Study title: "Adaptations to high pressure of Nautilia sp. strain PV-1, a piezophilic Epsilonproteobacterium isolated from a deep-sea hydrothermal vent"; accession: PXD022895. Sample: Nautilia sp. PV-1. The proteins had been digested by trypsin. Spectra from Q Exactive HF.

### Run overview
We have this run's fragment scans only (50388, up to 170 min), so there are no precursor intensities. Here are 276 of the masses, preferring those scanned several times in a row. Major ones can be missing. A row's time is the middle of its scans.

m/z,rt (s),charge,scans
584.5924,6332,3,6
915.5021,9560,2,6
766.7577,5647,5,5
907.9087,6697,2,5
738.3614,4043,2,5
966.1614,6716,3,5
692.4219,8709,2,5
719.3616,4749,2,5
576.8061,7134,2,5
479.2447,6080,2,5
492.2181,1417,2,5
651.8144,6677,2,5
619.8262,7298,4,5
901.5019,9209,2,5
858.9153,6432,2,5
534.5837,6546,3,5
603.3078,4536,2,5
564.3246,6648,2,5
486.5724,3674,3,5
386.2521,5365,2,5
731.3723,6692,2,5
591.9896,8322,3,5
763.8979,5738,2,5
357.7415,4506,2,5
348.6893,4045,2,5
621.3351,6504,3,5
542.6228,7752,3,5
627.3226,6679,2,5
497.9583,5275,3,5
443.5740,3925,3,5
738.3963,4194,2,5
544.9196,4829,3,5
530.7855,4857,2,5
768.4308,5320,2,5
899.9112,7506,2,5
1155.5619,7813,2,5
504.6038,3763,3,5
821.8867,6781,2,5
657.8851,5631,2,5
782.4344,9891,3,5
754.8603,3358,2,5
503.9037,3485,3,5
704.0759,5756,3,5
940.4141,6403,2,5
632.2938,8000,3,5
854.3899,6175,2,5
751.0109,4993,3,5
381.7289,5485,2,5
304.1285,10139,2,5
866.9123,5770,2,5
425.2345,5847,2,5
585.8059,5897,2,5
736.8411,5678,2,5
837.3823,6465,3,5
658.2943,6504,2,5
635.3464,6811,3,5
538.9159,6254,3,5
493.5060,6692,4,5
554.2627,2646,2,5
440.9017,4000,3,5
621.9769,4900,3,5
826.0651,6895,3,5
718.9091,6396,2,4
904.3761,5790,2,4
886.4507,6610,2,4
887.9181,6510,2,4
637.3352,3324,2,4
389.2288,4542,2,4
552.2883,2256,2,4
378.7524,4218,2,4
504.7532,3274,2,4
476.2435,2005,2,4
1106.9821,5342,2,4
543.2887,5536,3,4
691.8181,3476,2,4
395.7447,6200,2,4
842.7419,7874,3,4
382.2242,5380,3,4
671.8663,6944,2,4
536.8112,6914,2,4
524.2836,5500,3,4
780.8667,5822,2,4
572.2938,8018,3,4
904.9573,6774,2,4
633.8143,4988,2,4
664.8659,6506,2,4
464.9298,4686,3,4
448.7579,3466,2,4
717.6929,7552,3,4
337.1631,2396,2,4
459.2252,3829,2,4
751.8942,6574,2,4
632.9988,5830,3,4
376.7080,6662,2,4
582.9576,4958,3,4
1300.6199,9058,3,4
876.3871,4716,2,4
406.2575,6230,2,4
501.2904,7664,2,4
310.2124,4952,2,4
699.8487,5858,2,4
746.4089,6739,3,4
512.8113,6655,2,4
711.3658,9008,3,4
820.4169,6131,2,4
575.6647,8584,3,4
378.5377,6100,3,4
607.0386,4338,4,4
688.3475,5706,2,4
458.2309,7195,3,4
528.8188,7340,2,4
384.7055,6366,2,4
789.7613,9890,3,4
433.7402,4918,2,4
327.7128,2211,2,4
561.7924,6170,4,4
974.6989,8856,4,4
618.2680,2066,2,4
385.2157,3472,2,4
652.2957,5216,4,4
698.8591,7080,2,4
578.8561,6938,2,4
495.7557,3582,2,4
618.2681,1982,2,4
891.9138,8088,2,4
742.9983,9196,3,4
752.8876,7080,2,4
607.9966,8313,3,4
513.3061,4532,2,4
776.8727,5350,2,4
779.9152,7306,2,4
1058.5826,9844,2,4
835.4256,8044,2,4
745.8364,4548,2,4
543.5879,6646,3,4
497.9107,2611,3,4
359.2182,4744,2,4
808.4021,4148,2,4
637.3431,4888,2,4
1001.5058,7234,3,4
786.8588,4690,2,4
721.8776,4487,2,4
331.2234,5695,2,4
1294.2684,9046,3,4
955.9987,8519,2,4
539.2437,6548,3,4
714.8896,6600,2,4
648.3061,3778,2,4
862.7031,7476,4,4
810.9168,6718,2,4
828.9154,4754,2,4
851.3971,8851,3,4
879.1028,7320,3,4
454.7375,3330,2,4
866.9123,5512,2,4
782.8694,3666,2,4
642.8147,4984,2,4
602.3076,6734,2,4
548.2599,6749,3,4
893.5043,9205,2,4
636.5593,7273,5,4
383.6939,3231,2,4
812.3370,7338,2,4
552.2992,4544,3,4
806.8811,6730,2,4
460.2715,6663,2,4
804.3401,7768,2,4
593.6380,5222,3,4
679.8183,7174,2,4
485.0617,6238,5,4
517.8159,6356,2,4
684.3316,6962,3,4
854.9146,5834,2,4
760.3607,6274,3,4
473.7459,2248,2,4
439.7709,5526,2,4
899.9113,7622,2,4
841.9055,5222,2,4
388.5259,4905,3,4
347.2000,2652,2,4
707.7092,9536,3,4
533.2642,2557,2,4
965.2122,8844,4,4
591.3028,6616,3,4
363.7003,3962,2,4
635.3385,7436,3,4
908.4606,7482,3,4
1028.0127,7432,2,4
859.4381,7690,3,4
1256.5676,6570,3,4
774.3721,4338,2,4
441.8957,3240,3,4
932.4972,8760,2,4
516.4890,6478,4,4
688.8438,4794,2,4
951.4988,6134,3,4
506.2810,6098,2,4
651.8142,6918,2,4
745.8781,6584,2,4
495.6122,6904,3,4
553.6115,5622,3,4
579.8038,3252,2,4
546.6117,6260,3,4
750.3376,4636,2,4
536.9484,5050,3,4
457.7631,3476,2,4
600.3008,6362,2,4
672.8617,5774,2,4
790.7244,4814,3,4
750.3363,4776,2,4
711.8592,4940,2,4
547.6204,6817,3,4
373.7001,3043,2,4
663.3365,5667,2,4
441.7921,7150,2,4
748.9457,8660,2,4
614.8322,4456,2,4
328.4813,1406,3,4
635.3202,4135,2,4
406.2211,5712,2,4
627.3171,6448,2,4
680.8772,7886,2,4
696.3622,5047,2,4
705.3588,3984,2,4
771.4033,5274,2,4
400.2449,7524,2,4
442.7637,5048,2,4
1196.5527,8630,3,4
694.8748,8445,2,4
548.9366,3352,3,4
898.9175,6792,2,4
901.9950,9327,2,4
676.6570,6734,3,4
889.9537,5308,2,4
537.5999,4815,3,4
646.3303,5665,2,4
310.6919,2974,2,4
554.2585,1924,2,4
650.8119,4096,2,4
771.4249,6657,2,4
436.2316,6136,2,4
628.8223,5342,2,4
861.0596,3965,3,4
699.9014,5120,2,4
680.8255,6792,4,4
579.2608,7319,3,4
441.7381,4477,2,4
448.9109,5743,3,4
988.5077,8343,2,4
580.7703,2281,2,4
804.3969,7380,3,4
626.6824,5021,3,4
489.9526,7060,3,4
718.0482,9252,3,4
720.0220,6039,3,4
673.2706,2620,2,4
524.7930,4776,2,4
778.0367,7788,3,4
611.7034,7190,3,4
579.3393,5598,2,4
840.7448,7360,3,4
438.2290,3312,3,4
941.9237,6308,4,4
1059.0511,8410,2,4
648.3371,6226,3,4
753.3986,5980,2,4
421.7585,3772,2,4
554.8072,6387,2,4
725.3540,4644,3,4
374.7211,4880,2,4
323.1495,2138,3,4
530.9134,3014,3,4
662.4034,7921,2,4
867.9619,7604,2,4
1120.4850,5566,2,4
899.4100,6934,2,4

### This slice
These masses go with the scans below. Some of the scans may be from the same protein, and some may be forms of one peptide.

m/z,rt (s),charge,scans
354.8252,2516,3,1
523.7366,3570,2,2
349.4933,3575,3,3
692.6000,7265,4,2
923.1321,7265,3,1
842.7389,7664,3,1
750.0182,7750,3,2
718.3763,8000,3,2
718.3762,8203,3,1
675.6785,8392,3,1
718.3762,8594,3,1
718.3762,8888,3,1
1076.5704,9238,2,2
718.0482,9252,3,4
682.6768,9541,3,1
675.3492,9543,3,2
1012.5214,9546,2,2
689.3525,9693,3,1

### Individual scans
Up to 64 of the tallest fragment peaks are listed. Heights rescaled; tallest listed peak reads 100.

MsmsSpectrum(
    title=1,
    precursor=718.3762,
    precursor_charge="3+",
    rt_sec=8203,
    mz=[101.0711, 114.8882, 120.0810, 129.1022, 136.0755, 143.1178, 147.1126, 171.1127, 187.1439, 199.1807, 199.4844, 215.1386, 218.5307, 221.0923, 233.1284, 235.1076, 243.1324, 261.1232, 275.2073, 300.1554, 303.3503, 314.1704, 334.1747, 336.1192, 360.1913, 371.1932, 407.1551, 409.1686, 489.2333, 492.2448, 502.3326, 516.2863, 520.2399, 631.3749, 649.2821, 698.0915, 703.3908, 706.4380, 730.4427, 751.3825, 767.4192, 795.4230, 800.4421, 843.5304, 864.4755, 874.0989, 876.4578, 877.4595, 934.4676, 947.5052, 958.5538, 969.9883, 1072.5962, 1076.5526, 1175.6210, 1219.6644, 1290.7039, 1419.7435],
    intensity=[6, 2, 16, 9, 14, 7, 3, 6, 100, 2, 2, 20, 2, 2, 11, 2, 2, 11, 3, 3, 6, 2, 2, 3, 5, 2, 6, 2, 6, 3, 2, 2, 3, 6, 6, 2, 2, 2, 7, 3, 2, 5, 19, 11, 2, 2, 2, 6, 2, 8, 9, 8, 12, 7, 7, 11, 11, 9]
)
Call: TIADYGLEAFNN[Deamidated]LVENLKK (fairly confident)
From: Quinone-reactive Ni/Fe-hydrogenase large chain (NAMH_0575, B9L8N3, Nautilia profundicola)
Peak identities: {"y1": 147.1126, "y2": 275.2073, "y4": 502.3326, "y5": 631.3749, "y6": 730.4427, "y7": 843.5304, "y8": 958.5538, "y9": 1072.5962, "y10": 1219.6644, "y11": 1290.7039, "y12": 1419.7435, "y14^2": 795.4230, "y17^2": 969.9883, "b2": 215.1386, "y1-H2O": 129.1022, "a2": 187.1439, "internal-GL-CO": 143.1178, "internal-GL": 171.1127, "internal-YG": 221.0923, "internal-LE": 243.1324, "internal-IAD": 300.1554, "internal-LEA": 314.1704, "internal-YGL": 334.1747, "internal-DYG": 336.1192, "internal-GLEA": 371.1932, "internal-ADYG": 407.1551, "immonium F": 120.0810, "immonium Y": 136.0755}

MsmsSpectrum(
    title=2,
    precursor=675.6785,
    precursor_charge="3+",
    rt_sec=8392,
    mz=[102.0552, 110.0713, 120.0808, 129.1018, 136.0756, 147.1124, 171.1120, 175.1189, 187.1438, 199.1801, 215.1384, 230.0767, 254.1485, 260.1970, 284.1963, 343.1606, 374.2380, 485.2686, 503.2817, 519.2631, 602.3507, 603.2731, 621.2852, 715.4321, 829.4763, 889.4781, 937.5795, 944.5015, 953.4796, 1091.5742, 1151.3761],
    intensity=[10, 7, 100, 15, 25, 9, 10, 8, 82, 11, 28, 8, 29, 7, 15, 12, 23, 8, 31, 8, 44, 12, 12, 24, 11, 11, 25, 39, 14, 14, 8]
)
Compared with scan 1, the neutral mass is about 128.09 Da lighter. Recurring here: scan 1's b2 and y1. Shifted by that mass: that scan's y4 to 374.2380 (y3 here), y5 to 503.2817 (y4 here), y6 to 602.3507 (y5 here), y7 to 715.4321 (y6 here), y9 to 944.5015 (y8 here).
Call: TIADYGLEAFN[Deamidated]NLVENLK (fairly confident); or TIADYGLEAFNN[Deamidated]LVENLK (doubtful)
From: Quinone-reactive Ni/Fe-hydrogenase large chain (NAMH_0575, B9L8N3, Nautilia profundicola)
Peak identities, taking the likeliest candidate: {"y1": 147.1124, "y2": 260.1970, "y3": 374.2380, "y4": 503.2817, "y5": 602.3507, "y6": 715.4321, "y7": 829.4763, "y8": 944.5015, "y9": 1091.5742, "b2": 215.1384, "b6": 621.2852, "y1-H2O": 129.1018, "y4-H2O": 485.2686, "y17-H2O^2": 953.4796, "b6-H2O": 603.2731, "a2": 187.1438, "internal-GL": 171.1120, "internal-N[Deamidated]N": 230.0767, "internal-N[Deamidated]NL": 343.1606, "immonium E": 102.0552, "immonium F": 120.0808, "immonium Y": 136.0756}

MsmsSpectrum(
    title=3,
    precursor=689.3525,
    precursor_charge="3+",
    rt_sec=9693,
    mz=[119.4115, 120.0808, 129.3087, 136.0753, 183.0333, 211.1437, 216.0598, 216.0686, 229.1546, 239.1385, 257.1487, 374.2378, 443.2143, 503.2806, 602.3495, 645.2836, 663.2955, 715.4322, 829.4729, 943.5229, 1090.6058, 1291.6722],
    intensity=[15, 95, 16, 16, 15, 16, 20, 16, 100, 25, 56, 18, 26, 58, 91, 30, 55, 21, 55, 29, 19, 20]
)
Against scan 2, the neutral mass is about 41.02 Da heavier. The peaks in common include that scan's y3, y4, y5, y6 and y7.
Call: [Acetyl]-TIADYGLEAFNNLVENLK (fairly confident)
From: Quinone-reactive Ni/Fe-hydrogenase large chain (NAMH_0575, B9L8N3, Nautilia profundicola)
Peak identities: {"y3": 374.2378, "y4": 503.2806, "y5": 602.3495, "y6": 715.4322, "y7": 829.4729, "y8": 943.5229, "b2": 257.1487, "b4": 443.2143, "b6": 663.2955, "b2-H2O": 239.1385, "b6-H2O": 645.2836, "a2": 229.1546, "immonium F": 120.0808, "immonium Y": 136.0753}

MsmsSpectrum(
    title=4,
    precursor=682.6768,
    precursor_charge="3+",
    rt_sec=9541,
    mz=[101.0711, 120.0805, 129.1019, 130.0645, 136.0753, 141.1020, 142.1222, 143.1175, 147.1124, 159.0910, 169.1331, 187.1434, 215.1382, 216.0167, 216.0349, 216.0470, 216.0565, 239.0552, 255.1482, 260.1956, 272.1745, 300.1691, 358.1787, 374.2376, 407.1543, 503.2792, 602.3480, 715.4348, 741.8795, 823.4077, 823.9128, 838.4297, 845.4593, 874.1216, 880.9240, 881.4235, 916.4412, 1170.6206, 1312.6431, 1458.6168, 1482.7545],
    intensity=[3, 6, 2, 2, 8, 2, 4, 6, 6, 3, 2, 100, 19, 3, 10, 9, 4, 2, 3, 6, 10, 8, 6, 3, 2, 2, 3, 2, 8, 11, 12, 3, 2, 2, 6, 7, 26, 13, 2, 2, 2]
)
Against scan 3, the neutral mass is about 20.03 Da lighter. Recurring here: scan 3's y3, y4, y5 and y6.
Call: TIADYGLEAFNNLVENLK, carrying a sodium ion in place of a proton (+21.982 Da) at an undetermined site (fairly confident)
From: Quinone-reactive Ni/Fe-hydrogenase large chain (NAMH_0575, B9L8N3, Nautilia profundicola)
Peak identities: {"y1": 147.1124, "y2": 260.1956, "y3": 374.2376, "y4": 503.2792, "y5": 602.3480, "y6": 715.4348, "y11": 1312.6431, "y13": 1482.7545, "y13^2": 741.8795, "y14^2": 823.4077, "y15^2": 880.9240, "y16^2": 916.4412, "b2": 215.1382, "y1-H2O": 129.1019, "a2": 187.1434, "internal-ADYG": 407.1543, "immonium F": 120.0805, "immonium Y": 136.0753, "y14^2 iso1": 823.9128, "y15^2 iso1": 881.4235}

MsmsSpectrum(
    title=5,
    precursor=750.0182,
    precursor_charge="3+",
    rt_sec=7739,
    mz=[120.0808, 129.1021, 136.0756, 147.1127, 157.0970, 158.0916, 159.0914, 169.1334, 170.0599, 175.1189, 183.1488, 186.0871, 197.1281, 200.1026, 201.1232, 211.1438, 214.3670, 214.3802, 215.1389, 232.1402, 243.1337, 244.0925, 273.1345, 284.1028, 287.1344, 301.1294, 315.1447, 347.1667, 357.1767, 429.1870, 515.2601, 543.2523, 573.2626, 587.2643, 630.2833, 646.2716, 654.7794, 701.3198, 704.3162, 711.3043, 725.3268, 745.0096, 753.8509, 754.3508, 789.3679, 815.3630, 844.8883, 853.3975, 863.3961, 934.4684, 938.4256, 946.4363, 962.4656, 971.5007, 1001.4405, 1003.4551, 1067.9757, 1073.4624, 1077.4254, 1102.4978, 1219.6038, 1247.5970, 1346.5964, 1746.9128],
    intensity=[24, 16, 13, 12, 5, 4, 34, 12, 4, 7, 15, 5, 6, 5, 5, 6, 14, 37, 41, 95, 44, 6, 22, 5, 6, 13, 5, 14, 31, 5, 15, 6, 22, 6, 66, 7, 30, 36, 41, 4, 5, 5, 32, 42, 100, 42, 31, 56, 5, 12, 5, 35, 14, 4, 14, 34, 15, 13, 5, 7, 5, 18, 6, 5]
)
Call: unassigned

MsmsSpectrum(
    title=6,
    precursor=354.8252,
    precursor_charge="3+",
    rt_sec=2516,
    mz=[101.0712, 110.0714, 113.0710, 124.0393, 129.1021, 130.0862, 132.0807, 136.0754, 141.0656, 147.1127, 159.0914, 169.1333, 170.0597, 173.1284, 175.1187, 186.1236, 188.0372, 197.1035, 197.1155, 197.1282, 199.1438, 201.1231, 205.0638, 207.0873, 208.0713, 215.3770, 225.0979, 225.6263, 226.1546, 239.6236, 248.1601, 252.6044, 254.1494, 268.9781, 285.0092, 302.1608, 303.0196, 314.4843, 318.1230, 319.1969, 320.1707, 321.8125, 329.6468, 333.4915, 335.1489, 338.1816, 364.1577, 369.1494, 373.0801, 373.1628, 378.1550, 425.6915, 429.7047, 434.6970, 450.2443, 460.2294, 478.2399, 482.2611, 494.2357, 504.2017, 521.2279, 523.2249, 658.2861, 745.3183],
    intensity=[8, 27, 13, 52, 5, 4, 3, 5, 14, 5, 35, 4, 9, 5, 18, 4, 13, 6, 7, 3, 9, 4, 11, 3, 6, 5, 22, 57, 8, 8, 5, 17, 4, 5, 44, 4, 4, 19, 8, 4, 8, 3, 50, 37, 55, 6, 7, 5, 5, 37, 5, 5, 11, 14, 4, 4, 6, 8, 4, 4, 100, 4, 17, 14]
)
Call: GM[Oxidation]LSHWC[Carbamidomethyl]R (confident)
From: Quinone-reactive Ni/Fe-hydrogenase large chain (NAMH_0575, B9L8N3, Nautilia profundicola)
Peak identities: {"y1": 175.1187, "y2": 335.1489, "y3": 521.2279, "y4": 658.2861, "y4^2": 329.6468, "y5": 745.3183, "y5^2": 373.1628, "y6^2": 429.7047, "b2": 205.0638, "y2-NH3": 318.1230, "y3-NH3": 504.2017, "y3-NH3^2": 252.6044, "y5-H2O^2": 364.1577, "b2-CH4SO": 141.0656, "b3-CH4SO": 254.1494, "b5-CH4SO": 478.2399, "parent-CH4SO^3": 333.4915, "internal-LS-CO": 173.1284, "internal-SH-CO": 197.1035, "internal-LS": 201.1231, "internal-SH-H2O": 207.0873, "internal-SH": 225.0979, "internal-LSH-H2O": 320.1707, "internal-LSH": 338.1816, "immonium H": 110.0714, "immonium W": 159.0914}

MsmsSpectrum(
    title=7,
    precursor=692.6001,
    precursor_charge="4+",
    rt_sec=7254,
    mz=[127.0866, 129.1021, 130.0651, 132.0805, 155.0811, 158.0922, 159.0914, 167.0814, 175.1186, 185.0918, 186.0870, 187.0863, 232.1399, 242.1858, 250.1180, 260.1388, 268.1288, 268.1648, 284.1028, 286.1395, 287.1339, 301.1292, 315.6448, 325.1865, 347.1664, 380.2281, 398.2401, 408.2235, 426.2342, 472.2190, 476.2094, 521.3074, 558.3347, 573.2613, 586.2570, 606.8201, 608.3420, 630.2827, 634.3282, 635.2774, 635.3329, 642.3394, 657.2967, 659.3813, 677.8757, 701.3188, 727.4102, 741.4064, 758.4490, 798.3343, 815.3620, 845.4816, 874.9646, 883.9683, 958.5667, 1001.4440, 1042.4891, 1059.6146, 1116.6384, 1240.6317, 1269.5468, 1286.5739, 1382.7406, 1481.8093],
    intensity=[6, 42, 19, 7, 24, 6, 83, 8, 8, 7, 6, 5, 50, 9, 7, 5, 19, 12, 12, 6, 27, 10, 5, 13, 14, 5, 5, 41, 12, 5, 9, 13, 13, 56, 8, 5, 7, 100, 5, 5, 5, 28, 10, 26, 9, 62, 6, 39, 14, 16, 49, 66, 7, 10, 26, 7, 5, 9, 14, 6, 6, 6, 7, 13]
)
Call: IKN[Deamidated]GKIENWQAVVPSTWNAGPEDGR (leaning); or IKNGKIEN[Deamidated]WQAVVPSTWNAGPEDGR (doubtful)
The doubt is over which residue is modified.
From: Quinone-reactive Ni/Fe-hydrogenase large chain (NAMH_0575, B9L8N3, Nautilia profundicola)
Peak identities, taking the likeliest candidate: {"y1": 175.1186, "y2": 232.1399, "y3": 347.1664, "y4": 476.2094, "y5": 573.2613, "y5^2": 287.1339, "y6": 630.2827, "y6^2": 315.6448, "y7": 701.3188, "y8": 815.3620, "y9": 1001.4440, "y12": 1286.5739, "b2": 242.1858, "b10^2": 606.8201, "b11^2": 642.3394, "b12": 1382.7406, "b13": 1481.8093, "b13^2": 741.4064, "b16^2": 883.9683, "y1-NH3": 158.0922, "y8-NH3": 798.3343, "y11-H2O^2": 586.2570, "y12-NH3": 1269.5468, "y12-NH3^2": 635.2774, "b16-H2O^2": 874.9646, "internal-GP-CO": 127.0866, "internal-GP": 155.0811, "internal-PS-H2O": 167.0814, "internal-PS": 185.0918, "internal-NA": 186.0870, "internal-PST-H2O": 268.1288, "internal-PST": 286.1395, "internal-NW": 301.1292, "internal-QAVV": 398.2401, "internal-PSTW": 472.2190, "internal-PSTWNA": 657.2967, "immonium W": 159.0914}

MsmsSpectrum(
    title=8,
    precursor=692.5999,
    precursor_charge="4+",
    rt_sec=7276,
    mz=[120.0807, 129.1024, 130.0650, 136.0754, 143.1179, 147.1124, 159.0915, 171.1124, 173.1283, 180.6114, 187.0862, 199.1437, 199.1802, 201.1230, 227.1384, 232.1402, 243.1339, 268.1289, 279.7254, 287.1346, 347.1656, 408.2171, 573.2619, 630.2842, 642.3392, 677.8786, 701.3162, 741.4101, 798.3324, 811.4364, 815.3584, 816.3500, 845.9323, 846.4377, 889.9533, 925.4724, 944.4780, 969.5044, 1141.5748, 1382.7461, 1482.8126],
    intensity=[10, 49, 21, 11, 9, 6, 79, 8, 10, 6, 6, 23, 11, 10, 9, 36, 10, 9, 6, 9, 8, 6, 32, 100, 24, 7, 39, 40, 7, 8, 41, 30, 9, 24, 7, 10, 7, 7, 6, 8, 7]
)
Call: IKN[Deamidated]GKIENWQAVVPSTWNAGPEDGR (leaning); or IKNGKIEN[Deamidated]WQAVVPSTWNAGPEDGR (doubtful)
The doubt is over which residue is modified.
From: Quinone-reactive Ni/Fe-hydrogenase large chain (NAMH_0575, B9L8N3, Nautilia profundicola), if the peptide is right
Peak identities, taking the likeliest candidate: {"y2": 232.1402, "y3": 347.1656, "y5": 573.2619, "y5^2": 287.1346, "y6": 630.2842, "y7": 701.3162, "y8": 815.3584, "b11^2": 642.3392, "b12": 1382.7461, "b13^2": 741.4101, "y8-NH3": 798.3324, "internal-AV-CO": 143.1179, "internal-AV": 171.1124, "internal-VV": 199.1437, "internal-IE": 243.1339, "immonium W": 159.0915}

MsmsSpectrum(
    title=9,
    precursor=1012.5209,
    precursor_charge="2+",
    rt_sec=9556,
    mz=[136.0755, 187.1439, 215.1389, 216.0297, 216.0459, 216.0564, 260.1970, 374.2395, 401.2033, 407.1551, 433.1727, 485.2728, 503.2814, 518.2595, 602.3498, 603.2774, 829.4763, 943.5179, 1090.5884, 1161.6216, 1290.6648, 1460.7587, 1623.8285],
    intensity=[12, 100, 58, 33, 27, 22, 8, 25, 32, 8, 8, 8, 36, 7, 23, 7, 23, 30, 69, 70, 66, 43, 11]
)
Against scan 2, this peptide measures about 0.99 Da lighter. The peaks in common include that scan's b2, y2, y3, y4, y5 and y7. Shifted by that mass: that scan's y8 to 943.5179, y9 to 1090.5884.
Call: TIADYGLEAFNNLVENLK (confident)
From: Quinone-reactive Ni/Fe-hydrogenase large chain (NAMH_0575, B9L8N3, Nautilia profundicola)
Peak identities: {"y2": 260.1970, "y3": 374.2395, "y4": 503.2814, "y5": 602.3498, "y7": 829.4763, "y8": 943.5179, "y9": 1090.5884, "y10": 1161.6216, "y11": 1290.6648, "y13": 1460.7587, "y14": 1623.8285, "b2": 215.1389, "b4": 401.2033, "y4-H2O": 485.2728, "b6-H2O": 603.2774, "a2": 187.1439, "internal-ADYG": 407.1551, "immonium Y": 136.0755}

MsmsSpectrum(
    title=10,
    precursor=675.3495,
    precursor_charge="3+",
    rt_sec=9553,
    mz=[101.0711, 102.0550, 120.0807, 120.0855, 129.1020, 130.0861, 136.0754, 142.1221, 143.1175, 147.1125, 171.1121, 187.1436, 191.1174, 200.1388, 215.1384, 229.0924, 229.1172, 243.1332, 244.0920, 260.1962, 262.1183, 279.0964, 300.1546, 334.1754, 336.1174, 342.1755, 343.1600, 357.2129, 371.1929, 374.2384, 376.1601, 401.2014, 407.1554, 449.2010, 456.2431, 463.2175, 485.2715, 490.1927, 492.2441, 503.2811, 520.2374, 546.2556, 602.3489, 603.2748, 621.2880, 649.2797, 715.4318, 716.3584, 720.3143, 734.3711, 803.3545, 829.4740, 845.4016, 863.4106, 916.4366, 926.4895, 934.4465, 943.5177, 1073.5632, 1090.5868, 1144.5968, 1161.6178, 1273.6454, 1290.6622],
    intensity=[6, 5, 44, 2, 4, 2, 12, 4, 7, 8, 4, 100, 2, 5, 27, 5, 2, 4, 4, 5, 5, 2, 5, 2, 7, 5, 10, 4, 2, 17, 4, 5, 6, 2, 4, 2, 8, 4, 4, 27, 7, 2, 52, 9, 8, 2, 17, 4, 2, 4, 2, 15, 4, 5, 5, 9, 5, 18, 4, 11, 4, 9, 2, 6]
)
Same neutral mass as scan 9, in a different charge state and at about the same time. The peaks in common include scan 9's y3, y4, y5, y7, y8, y9, y10 and y11.
Call: TIADYGLEAFNNLVENLK (confident)
From: Quinone-reactive Ni/Fe-hydrogenase large chain (NAMH_0575, B9L8N3, Nautilia profundicola)
Peak identities: {"y1": 147.1125, "y2": 260.1962, "y3": 374.2384, "y4": 503.2811, "y5": 602.3489, "y6": 715.4318, "y7": 829.4740, "y8": 943.5177, "y9": 1090.5868, "y10": 1161.6178, "y11": 1290.6622, "b2": 215.1384, "b4": 401.2014, "b6": 621.2880, "b7": 734.3711, "b8": 863.4106, "b9": 934.4465, "y1-H2O": 129.1020, "y1-NH3": 130.0861, "y3-NH3": 357.2129, "y4-H2O": 485.2715, "y8-NH3": 926.4895, "y9-NH3": 1073.5632, "y10-NH3": 1144.5968, "y11-NH3": 1273.6454, "b5-H2O": 546.2556, "b6-H2O": 603.2748, "b7-H2O": 716.3584, "b8-H2O": 845.4016, "b9-H2O": 916.4366, "a2": 187.1436, "internal-GL-CO": 143.1175, "internal-GL": 171.1121, "internal-NN": 229.0924, "internal-VE": 229.1172, "internal-LE": 243.1332, "internal-EN": 244.0920, "internal-FN": 262.1183, "internal-DY": 279.0964, "internal-IAD": 300.1546, "internal-YGL": 334.1754, "internal-DYG": 336.1174, "internal-NNL": 342.1755, "internal-VEN": 343.1600, "internal-GLEA": 371.1929, "internal-FNN": 376.1601, "internal-ADYG": 407.1554, "internal-DYGL": 449.2010, "internal-NLVE": 456.2431, "internal-IADY": 463.2175, "immonium E": 102.0550, "immonium F": 120.0807, "immonium Y": 136.0754}

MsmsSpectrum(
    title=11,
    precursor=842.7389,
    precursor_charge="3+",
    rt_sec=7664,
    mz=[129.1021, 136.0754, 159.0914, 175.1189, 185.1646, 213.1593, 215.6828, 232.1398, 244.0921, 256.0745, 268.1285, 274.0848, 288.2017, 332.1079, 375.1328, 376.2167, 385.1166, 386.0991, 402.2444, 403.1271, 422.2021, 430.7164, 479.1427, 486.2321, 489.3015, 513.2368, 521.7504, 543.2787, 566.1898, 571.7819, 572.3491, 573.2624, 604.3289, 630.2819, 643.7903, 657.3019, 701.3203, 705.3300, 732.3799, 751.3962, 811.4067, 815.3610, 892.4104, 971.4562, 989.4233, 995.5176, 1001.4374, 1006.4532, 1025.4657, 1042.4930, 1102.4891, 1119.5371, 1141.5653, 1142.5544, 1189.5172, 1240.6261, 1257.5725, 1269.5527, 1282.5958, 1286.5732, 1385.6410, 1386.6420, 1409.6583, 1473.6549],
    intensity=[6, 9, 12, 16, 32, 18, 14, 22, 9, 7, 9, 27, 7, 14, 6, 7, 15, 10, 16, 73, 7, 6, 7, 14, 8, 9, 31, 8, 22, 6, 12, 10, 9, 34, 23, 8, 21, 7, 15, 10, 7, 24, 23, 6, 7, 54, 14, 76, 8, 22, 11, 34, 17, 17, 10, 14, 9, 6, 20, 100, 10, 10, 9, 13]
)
Call: N[Deamidated]GKIENWQAVVPSTWNAGPEDGR (fairly confident)
From: Quinone-reactive Ni/Fe-hydrogenase large chain (NAMH_0575, B9L8N3, Nautilia profundicola)
Peak identities: {"y1": 175.1189, "y2": 232.1398, "y5": 573.2624, "y6": 630.2819, "y7": 701.3203, "y8": 815.3610, "y9": 1001.4374, "y10": 1102.4891, "y11": 1189.5172, "y12": 1286.5732, "y12^2": 643.7903, "y13": 1385.6410, "b5": 543.2787, "b7^2": 422.2021, "b8": 971.4562, "b8^2": 486.2321, "b9": 1042.4930, "b9^2": 521.7504, "b10": 1141.5653, "b11": 1240.6261, "y12-NH3": 1269.5527, "b9-NH3": 1025.4657, "b9-NH3^2": 513.2368, "internal-EN": 244.0921, "internal-PSTWNA": 657.3019, "immonium W": 159.0914, "y13 iso1": 1386.6420}

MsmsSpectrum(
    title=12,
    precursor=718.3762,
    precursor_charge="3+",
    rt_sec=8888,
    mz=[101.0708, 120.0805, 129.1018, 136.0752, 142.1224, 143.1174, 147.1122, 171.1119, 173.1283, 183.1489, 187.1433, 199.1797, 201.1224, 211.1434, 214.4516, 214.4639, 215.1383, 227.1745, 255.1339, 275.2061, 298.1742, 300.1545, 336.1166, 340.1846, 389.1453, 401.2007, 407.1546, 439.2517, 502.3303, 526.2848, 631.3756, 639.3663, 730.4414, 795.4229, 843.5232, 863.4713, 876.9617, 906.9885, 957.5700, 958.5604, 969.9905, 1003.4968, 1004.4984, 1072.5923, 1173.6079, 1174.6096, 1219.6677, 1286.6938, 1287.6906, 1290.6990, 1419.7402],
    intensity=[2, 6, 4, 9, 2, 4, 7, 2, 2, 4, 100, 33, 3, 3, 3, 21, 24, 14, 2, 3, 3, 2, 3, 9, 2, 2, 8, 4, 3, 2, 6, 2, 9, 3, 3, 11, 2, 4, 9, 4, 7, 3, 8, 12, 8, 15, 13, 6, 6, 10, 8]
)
The same precursor as scan 1, but 11 min later. A modification may sit on another residue here, which would move the fragments between the two sites. Recurring here: that scan's y6, y7, y9, y10, y11, y12, y14^2 and y17^2.
Call: TIADYGLEAFN[Deamidated]NLVENLKK (leaning); or TIADYGLEAFNN[Deamidated]LVENLKK (doubtful)
The doubt is over which residue is modified.
From: Quinone-reactive Ni/Fe-hydrogenase large chain (NAMH_0575, B9L8N3, Nautilia profundicola)
Peak identities, taking the likeliest candidate: {"y1": 147.1122, "y2": 275.2061, "y4": 502.3303, "y5": 631.3756, "y6": 730.4414, "y7": 843.5232, "y8": 957.5700, "y9": 1072.5923, "y10": 1219.6677, "y11": 1290.6990, "y12": 1419.7402, "y14^2": 795.4229, "y15^2": 876.9617, "y17^2": 969.9905, "b2": 215.1383, "b4": 401.2007, "y1-H2O": 129.1018, "a2": 187.1433, "internal-GL-CO": 143.1174, "internal-GL": 171.1119, "internal-IAD": 300.1545, "internal-DYG": 336.1166, "internal-ADYG": 407.1546, "immonium F": 120.0805, "immonium Y": 136.0752}

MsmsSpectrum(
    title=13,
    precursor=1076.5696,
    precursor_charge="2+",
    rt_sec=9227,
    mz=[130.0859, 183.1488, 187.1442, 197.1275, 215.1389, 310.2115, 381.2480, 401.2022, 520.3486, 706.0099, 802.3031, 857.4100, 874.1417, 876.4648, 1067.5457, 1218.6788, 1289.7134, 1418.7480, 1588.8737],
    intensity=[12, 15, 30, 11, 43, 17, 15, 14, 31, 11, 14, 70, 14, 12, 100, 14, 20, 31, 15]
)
Against scan 1, this peptide measures about 0.98 Da lighter. The peaks in common include scan 1's b2. Shifted by that mass: that scan's y10 to 1218.6788, y11 to 1289.7134, y12 to 1418.7480.
Call: TIADYGLEAFNNLVENLKK (fairly confident)
From: Quinone-reactive Ni/Fe-hydrogenase large chain (NAMH_0575, B9L8N3, Nautilia profundicola)
Peak identities: {"y10": 1218.6788, "y11": 1289.7134, "y12": 1418.7480, "y14": 1588.8737, "y15^2": 876.4648, "b2": 215.1389, "b4": 401.2022, "y1-NH3": 130.0859, "b2-H2O": 197.1275, "a2": 187.1442, "parent-H2O^2": 1067.5457}

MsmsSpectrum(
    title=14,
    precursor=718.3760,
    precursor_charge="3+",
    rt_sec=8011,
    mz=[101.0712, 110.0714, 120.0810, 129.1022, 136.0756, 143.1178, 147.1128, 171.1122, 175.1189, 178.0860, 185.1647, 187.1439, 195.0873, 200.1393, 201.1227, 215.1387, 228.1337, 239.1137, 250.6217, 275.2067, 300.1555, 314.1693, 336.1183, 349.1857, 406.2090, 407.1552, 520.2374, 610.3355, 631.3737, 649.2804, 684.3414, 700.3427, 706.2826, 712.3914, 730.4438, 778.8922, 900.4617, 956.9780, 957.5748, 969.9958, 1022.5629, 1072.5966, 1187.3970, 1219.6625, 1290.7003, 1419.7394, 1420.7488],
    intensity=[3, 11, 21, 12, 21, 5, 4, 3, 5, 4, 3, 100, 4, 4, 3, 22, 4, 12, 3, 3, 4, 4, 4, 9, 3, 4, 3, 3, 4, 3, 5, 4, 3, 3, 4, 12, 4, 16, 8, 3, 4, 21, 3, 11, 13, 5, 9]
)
The same precursor as scan 1, but 3 min earlier. A modification may sit on another residue here, which would move the fragments between the two sites. Shared peaks include scan 1's y2, y5, y6, y9, y10, y11, y12 and y17^2.
Call: TIADYGLEAFN[Deamidated]NLVENLKK (fairly confident)
From: Quinone-reactive Ni/Fe-hydrogenase large chain (NAMH_0575, B9L8N3, Nautilia profundicola)
Peak identities: {"y1": 147.1128, "y2": 275.2067, "y5": 631.3737, "y6": 730.4438, "y8": 957.5748, "y9": 1072.5966, "y10": 1219.6625, "y10^2": 610.3355, "y11": 1290.7003, "y12": 1419.7394, "y17^2": 969.9958, "b2": 215.1387, "y1-H2O": 129.1022, "a2": 187.1439, "internal-GL-CO": 143.1178, "internal-GL": 171.1122, "internal-NL-CO": 200.1393, "internal-NL": 228.1337, "internal-IAD": 300.1555, "internal-LEA": 314.1693, "internal-DYG": 336.1183, "internal-ADYG": 407.1552, "immonium F": 120.0810, "immonium Y": 136.0756}

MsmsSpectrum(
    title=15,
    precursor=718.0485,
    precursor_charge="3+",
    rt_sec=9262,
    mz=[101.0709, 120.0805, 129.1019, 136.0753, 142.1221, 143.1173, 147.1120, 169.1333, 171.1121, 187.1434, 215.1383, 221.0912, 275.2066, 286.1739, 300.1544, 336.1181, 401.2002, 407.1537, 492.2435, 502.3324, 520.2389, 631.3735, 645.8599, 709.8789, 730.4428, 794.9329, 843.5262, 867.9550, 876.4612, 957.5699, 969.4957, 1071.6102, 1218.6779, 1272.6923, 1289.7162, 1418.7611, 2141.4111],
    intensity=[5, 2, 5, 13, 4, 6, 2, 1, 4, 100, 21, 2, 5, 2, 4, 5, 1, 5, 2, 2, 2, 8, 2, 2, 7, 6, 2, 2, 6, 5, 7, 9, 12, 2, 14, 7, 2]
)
Same neutral mass as scan 13, at another charge. Recurring here: scan 13's b2, b4, y10, y11, y12 and y15^2.
Call: TIADYGLEAFNNLVENLKK (confident)
From: Quinone-reactive Ni/Fe-hydrogenase large chain (NAMH_0575, B9L8N3, Nautilia profundicola)
Peak identities: {"y1": 147.1120, "y2": 275.2066, "y4": 502.3324, "y5": 631.3735, "y6": 730.4428, "y7": 843.5262, "y8": 957.5699, "y9": 1071.6102, "y10": 1218.6779, "y11": 1289.7162, "y12": 1418.7611, "y12^2": 709.8789, "y14^2": 794.9329, "y15^2": 876.4612, "y17^2": 969.4957, "b2": 215.1383, "b3": 286.1739, "b4": 401.2002, "y1-H2O": 129.1019, "y11-NH3": 1272.6923, "y15-NH3^2": 867.9550, "a2": 187.1434, "internal-GL-CO": 143.1173, "internal-GL": 171.1121, "internal-YG": 221.0912, "internal-IAD": 300.1544, "internal-DYG": 336.1181, "internal-ADYG": 407.1537, "immonium F": 120.0805, "immonium Y": 136.0753}

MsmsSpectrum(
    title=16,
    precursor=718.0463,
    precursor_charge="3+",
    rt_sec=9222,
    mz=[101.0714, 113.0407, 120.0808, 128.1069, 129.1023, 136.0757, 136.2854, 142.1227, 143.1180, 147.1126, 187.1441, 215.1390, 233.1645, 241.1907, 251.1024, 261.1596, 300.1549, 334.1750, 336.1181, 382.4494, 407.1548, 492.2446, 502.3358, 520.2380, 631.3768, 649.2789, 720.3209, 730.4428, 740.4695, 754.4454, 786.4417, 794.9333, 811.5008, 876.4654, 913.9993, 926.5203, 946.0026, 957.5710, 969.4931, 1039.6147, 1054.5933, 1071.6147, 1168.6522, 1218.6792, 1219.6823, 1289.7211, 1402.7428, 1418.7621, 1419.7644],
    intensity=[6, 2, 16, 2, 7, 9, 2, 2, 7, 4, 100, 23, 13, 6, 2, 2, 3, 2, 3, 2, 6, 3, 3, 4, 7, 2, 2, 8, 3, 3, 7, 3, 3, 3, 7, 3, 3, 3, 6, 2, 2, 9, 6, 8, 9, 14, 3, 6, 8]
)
The same precursor as scan 15. The peaks in common include scan 15's y8, y9, y10, y11, y12, y14^2, y15^2 and y17^2.
Call: TIADYGLEAFNNLVENLKK (confident)
From: Quinone-reactive Ni/Fe-hydrogenase large chain (NAMH_0575, B9L8N3, Nautilia profundicola)
Peak identities: {"y1": 147.1126, "y4": 502.3358, "y5": 631.3768, "y6": 730.4428, "y8": 957.5710, "y9": 1071.6147, "y10": 1218.6792, "y11": 1289.7211, "y12": 1418.7621, "y14^2": 794.9333, "y15^2": 876.4654, "y17^2": 969.4931, "b2": 215.1390, "y1-H2O": 129.1023, "y9-NH3": 1054.5933, "a2": 187.1441, "internal-IAD": 300.1549, "internal-YGL": 334.1750, "internal-DYG": 336.1181, "internal-ADYG": 407.1548, "immonium F": 120.0808, "immonium Y": 136.0757, "y10 iso1": 1219.6823, "y12 iso1": 1419.7644}

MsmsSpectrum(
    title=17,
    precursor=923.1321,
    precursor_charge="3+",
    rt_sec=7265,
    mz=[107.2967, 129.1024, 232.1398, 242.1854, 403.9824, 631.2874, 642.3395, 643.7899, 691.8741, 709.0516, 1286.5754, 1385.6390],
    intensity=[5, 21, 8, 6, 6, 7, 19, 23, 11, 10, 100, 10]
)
Call: IKN[Deamidated]GKIENWQAVVPSTWNAGPEDGR (tentative); or IKNGKIEN[Deamidated]WQAVVPSTWNAGPEDGR (doubtful)
From: Quinone-reactive Ni/Fe-hydrogenase large chain (NAMH_0575, B9L8N3, Nautilia profundicola), if the peptide is right
Peak identities, taking the likeliest candidate: {"y2": 232.1398, "y12": 1286.5754, "y12^2": 643.7899, "y13": 1385.6390, "b2": 242.1854, "b11^2": 642.3395, "b12^2": 691.8741}

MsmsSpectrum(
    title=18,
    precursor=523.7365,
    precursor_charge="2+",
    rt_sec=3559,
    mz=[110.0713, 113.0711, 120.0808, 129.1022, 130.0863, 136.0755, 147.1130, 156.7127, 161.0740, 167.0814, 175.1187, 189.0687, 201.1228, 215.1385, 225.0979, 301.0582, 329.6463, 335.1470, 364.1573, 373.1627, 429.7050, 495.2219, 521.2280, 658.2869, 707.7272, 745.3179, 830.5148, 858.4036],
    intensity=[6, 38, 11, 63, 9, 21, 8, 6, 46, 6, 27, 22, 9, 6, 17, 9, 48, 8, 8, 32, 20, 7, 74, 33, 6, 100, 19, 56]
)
Against scan 6, the neutral mass is about 16.00 Da lighter. Recurring here: scan 6's y1, y2, y3, y4, y4^2, y5, y5^2 and y6^2. Shifted by that mass: that scan's b2 to 189.0687.
Call: GMLSHWC[Carbamidomethyl]R (confident)
From: Quinone-reactive Ni/Fe-hydrogenase large chain (NAMH_0575, B9L8N3, Nautilia profundicola)
Peak identities: {"y1": 175.1187, "y2": 335.1470, "y3": 521.2280, "y4": 658.2869, "y4^2": 329.6463, "y5": 745.3179, "y5^2": 373.1627, "y6": 858.4036, "y6^2": 429.7050, "y7^2": 495.2219, "b2": 189.0687, "y5-H2O^2": 364.1573, "a2": 161.0740, "internal-LS": 201.1228, "internal-SH": 225.0979, "immonium H": 110.0713}

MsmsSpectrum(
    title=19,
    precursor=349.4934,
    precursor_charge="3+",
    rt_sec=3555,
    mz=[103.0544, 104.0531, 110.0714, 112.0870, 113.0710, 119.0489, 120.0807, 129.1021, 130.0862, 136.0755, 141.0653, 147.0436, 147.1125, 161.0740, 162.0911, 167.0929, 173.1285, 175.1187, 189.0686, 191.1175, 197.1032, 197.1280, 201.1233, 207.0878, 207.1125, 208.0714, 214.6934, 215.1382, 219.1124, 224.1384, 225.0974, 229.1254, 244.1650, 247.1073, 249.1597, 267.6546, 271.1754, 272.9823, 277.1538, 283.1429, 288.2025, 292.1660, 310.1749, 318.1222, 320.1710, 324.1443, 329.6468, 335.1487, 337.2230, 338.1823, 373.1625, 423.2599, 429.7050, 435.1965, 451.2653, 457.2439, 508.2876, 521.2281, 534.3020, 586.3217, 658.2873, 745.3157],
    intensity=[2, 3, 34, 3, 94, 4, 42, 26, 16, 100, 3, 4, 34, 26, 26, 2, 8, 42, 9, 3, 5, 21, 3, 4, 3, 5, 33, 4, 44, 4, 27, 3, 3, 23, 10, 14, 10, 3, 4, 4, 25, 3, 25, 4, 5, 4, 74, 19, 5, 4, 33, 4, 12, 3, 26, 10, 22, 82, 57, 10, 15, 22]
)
The same neutral mass as scan 18, at another charge and at about the same time. The peaks in common include scan 18's y1, y2, y3, y4, y4^2, y5, y5^2 and y6^2.
Call: GMLSHWC[Carbamidomethyl]R (confident)
From: Quinone-reactive Ni/Fe-hydrogenase large chain (NAMH_0575, B9L8N3, Nautilia profundicola)
Peak identities: {"y1": 175.1187, "y2": 335.1487, "y3": 521.2281, "y4": 658.2873, "y4^2": 329.6468, "y5": 745.3157, "y5^2": 373.1625, "y6^2": 429.7050, "b2": 189.0686, "y2-NH3": 318.1222, "a2": 161.0740, "internal-LSH-H2O": 320.1710, "internal-LSH": 338.1823, "immonium M": 104.0531, "immonium H": 110.0714, "immonium R-NH3": 112.0870}

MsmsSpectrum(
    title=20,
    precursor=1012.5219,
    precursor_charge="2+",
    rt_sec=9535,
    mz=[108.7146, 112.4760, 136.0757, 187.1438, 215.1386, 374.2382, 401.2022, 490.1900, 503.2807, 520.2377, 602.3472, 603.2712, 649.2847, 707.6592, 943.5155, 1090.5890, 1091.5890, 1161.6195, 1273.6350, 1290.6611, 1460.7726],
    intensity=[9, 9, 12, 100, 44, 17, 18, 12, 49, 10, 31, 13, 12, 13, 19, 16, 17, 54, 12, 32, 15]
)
Same precursor as scan 9 and at about the same time. Shared peaks include that scan's y3, y4, y5, y8, y9, y10, y11 and y13.
Call: TIADYGLEAFNNLVENLK (confident)
From: Quinone-reactive Ni/Fe-hydrogenase large chain (NAMH_0575, B9L8N3, Nautilia profundicola)
Peak identities: {"y3": 374.2382, "y4": 503.2807, "y5": 602.3472, "y8": 943.5155, "y9": 1090.5890, "y10": 1161.6195, "y11": 1290.6611, "y13": 1460.7726, "b2": 215.1386, "b4": 401.2022, "y11-NH3": 1273.6350, "b6-H2O": 603.2712, "a2": 187.1438, "immonium Y": 136.0757, "y9 iso1": 1091.5890}

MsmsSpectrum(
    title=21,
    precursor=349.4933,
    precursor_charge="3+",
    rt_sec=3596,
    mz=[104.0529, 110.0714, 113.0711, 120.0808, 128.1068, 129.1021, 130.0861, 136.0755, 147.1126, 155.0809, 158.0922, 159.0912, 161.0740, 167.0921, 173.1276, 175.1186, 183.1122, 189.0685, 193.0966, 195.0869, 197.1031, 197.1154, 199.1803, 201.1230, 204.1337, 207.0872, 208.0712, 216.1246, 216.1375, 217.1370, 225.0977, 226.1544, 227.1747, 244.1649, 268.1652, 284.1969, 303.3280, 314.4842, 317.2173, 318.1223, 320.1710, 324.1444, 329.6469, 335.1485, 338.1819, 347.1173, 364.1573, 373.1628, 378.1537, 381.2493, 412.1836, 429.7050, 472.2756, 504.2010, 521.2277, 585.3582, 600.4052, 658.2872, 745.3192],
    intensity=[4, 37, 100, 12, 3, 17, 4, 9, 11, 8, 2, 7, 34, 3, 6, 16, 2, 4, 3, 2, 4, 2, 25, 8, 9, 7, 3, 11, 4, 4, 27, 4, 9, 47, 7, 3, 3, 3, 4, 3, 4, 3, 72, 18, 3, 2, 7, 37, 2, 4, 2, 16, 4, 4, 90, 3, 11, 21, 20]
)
The same precursor as scan 19. Shared peaks include scan 19's y1, y2, y3, y4, y4^2, y5, y5^2 and y6^2.
Call: GMLSHWC[Carbamidomethyl]R (confident)
From: Quinone-reactive Ni/Fe-hydrogenase large chain (NAMH_0575, B9L8N3, Nautilia profundicola)
Peak identities: {"y1": 175.1186, "y2": 335.1485, "y3": 521.2277, "y4": 658.2872, "y4^2": 329.6469, "y5": 745.3192, "y5^2": 373.1628, "y6^2": 429.7050, "b2": 189.0685, "y1-NH3": 158.0922, "y2-NH3": 318.1223, "y3-NH3": 504.2010, "y5-H2O^2": 364.1573, "a2": 161.0740, "internal-LS-CO": 173.1276, "internal-LS-H2O": 183.1122, "internal-SH-CO": 197.1031, "internal-LS": 201.1230, "internal-SH-H2O": 207.0872, "internal-SH": 225.0977, "internal-LSH-H2O": 320.1710, "internal-HW": 324.1444, "internal-LSH": 338.1819, "internal-WC[Carbamidomethyl]": 347.1173, "immonium M": 104.0529, "immonium H": 110.0714, "immonium W": 159.0912}

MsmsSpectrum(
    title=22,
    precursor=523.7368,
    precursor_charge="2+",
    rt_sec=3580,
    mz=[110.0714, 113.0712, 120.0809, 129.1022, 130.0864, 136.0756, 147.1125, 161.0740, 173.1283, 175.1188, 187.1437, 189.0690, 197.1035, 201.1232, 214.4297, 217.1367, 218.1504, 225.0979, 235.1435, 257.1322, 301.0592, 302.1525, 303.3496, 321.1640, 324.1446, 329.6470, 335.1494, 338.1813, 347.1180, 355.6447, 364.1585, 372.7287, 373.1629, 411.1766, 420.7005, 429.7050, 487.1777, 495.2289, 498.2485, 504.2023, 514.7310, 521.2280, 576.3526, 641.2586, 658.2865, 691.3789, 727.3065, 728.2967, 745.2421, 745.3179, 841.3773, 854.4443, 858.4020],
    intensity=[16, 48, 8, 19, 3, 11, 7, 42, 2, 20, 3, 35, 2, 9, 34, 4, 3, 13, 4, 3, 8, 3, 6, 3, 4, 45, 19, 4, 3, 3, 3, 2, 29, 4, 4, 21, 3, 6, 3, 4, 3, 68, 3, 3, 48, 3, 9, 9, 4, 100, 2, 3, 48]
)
The same precursor as scan 18 and at about the same time. Shared peaks include scan 18's y3, y4, y4^2, y5, y5^2, y6, y6^2 and y7^2.
Call: GMLSHWC[Carbamidomethyl]R (confident)
From: Quinone-reactive Ni/Fe-hydrogenase large chain (NAMH_0575, B9L8N3, Nautilia profundicola)
Peak identities: {"y1": 175.1188, "y2": 335.1494, "y3": 521.2280, "y4": 658.2865, "y4^2": 329.6470, "y5": 745.3179, "y5^2": 373.1629, "y6": 858.4020, "y6^2": 429.7050, "y7^2": 495.2289, "b2": 189.0690, "b3": 302.1525, "y3-NH3": 504.2023, "y4-NH3": 641.2586, "y5-H2O": 727.3065, "y5-NH3": 728.2967, "y5-H2O^2": 364.1585, "y6-NH3": 841.3773, "y6-H2O^2": 420.7005, "a2": 161.0740, "parent-H2O^2": 514.7310, "internal-LS-CO": 173.1283, "internal-SH-CO": 197.1035, "internal-LS": 201.1232, "internal-SH": 225.0979, "internal-HW": 324.1446, "internal-LSH": 338.1813, "internal-WC[Carbamidomethyl]": 347.1180, "internal-SHW": 411.1766, "immonium H": 110.0714}

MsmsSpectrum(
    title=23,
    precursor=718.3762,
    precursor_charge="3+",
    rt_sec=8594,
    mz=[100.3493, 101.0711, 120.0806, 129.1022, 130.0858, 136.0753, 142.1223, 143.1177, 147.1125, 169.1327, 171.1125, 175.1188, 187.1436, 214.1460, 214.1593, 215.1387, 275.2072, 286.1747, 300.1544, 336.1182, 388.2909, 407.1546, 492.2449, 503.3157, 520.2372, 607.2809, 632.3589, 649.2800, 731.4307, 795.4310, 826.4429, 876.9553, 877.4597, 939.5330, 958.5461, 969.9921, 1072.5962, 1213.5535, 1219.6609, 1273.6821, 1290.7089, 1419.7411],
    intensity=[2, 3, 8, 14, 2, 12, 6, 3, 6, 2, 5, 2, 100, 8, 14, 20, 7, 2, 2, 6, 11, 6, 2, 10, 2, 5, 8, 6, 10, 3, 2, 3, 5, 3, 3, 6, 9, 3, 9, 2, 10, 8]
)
Same precursor as scan 1, but 7 min later. A modification may sit on another residue here, which would move the fragments between the two sites. Recurring here: scan 1's y2, y8, y9, y10, y11, y12, y14^2 and y17^2.
Call: TIADYGLEAFNNLVEN[Deamidated]LKK (confident)
From: Quinone-reactive Ni/Fe-hydrogenase large chain (NAMH_0575, B9L8N3, Nautilia profundicola)
Peak identities: {"y1": 147.1125, "y2": 275.2072, "y3": 388.2909, "y4": 503.3157, "y5": 632.3589, "y6": 731.4307, "y8": 958.5461, "y9": 1072.5962, "y10": 1219.6609, "y11": 1290.7089, "y12": 1419.7411, "y14^2": 795.4310, "y15^2": 876.9553, "y17^2": 969.9921, "b2": 215.1387, "b3": 286.1747, "y1-H2O": 129.1022, "y1-NH3": 130.0858, "y11-NH3": 1273.6821, "a2": 187.1436, "internal-GL-CO": 143.1177, "internal-GL": 171.1125, "internal-IAD": 300.1544, "internal-DYG": 336.1182, "internal-ADYG": 407.1546, "immonium F": 120.0806, "immonium Y": 136.0753, "y15^2 iso1": 877.4597}

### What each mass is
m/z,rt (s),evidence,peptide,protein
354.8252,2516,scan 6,GM[Oxidation]LSHWC[Carbamidomethyl]R,Quinone-reactive Ni/Fe-hydrogenase large chain (B9L8N3)
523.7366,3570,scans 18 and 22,GMLSHWC[Carbamidomethyl]R,Quinone-reactive Ni/Fe-hydrogenase large chain (B9L8N3)
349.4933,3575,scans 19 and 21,GMLSHWC[Carbamidomethyl]R,Quinone-reactive Ni/Fe-hydrogenase large chain (B9L8N3)
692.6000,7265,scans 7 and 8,IKN[Deamidated]GKIENWQAVVPSTWNAGPEDGR (site uncertain),Quinone-reactive Ni/Fe-hydrogenase large chain (B9L8N3)
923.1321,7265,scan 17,IKN[Deamidated]GKIENWQAVVPSTWNAGPEDGR (only a guess),"Quinone-reactive Ni/Fe-hydrogenase large chain (B9L8N3), if the peptide is right"
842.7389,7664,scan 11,N[Deamidated]GKIENWQAVVPSTWNAGPEDGR,Quinone-reactive Ni/Fe-hydrogenase large chain (B9L8N3)
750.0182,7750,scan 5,unlabelled,-
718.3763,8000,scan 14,TIADYGLEAFN[Deamidated]NLVENLKK,Quinone-reactive Ni/Fe-hydrogenase large chain (B9L8N3)
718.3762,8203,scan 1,TIADYGLEAFNN[Deamidated]LVENLKK,Quinone-reactive Ni/Fe-hydrogenase large chain (B9L8N3)
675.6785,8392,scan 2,TIADYGLEAFN[Deamidated]NLVENLK,Quinone-reactive Ni/Fe-hydrogenase large chain (B9L8N3)
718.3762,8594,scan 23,TIADYGLEAFNNLVEN[Deamidated]LKK,Quinone-reactive Ni/Fe-hydrogenase large chain (B9L8N3)
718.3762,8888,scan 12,TIADYGLEAFN[Deamidated]NLVENLKK (site uncertain),Quinone-reactive Ni/Fe-hydrogenase large chain (B9L8N3)
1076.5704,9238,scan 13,TIADYGLEAFNNLVENLKK,Quinone-reactive Ni/Fe-hydrogenase large chain (B9L8N3)
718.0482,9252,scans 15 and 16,TIADYGLEAFNNLVENLKK,Quinone-reactive Ni/Fe-hydrogenase large chain (B9L8N3)
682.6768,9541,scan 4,"TIADYGLEAFNNLVENLK, carrying a sodium ion in place of a proton (+21.982 Da) at an undetermined site",Quinone-reactive Ni/Fe-hydrogenase large chain (B9L8N3)
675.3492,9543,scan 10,TIADYGLEAFNNLVENLK,Quinone-reactive Ni/Fe-hydrogenase large chain (B9L8N3)
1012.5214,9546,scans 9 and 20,TIADYGLEAFNNLVENLK,Quinone-reactive Ni/Fe-hydrogenase large chain (B9L8N3)
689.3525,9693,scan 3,[Acetyl]-TIADYGLEAFNNLVENLK,Quinone-reactive Ni/Fe-hydrogenase large chain (B9L8N3)

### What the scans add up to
- Scans 1, 2, 3, 4, 6, 7, 9, 10, 11, 12, 13, 14, 15, 16, 18, 19, 20, 21, 22 and 23: 5 peptides of Quinone-reactive Ni/Fe-hydrogenase large chain (NAMH_0575, B9L8N3, Nautilia profundicola). These scans cover residues 441-459 and 486-518 of its 579 residues. Scans 8 and 17 may belong here too.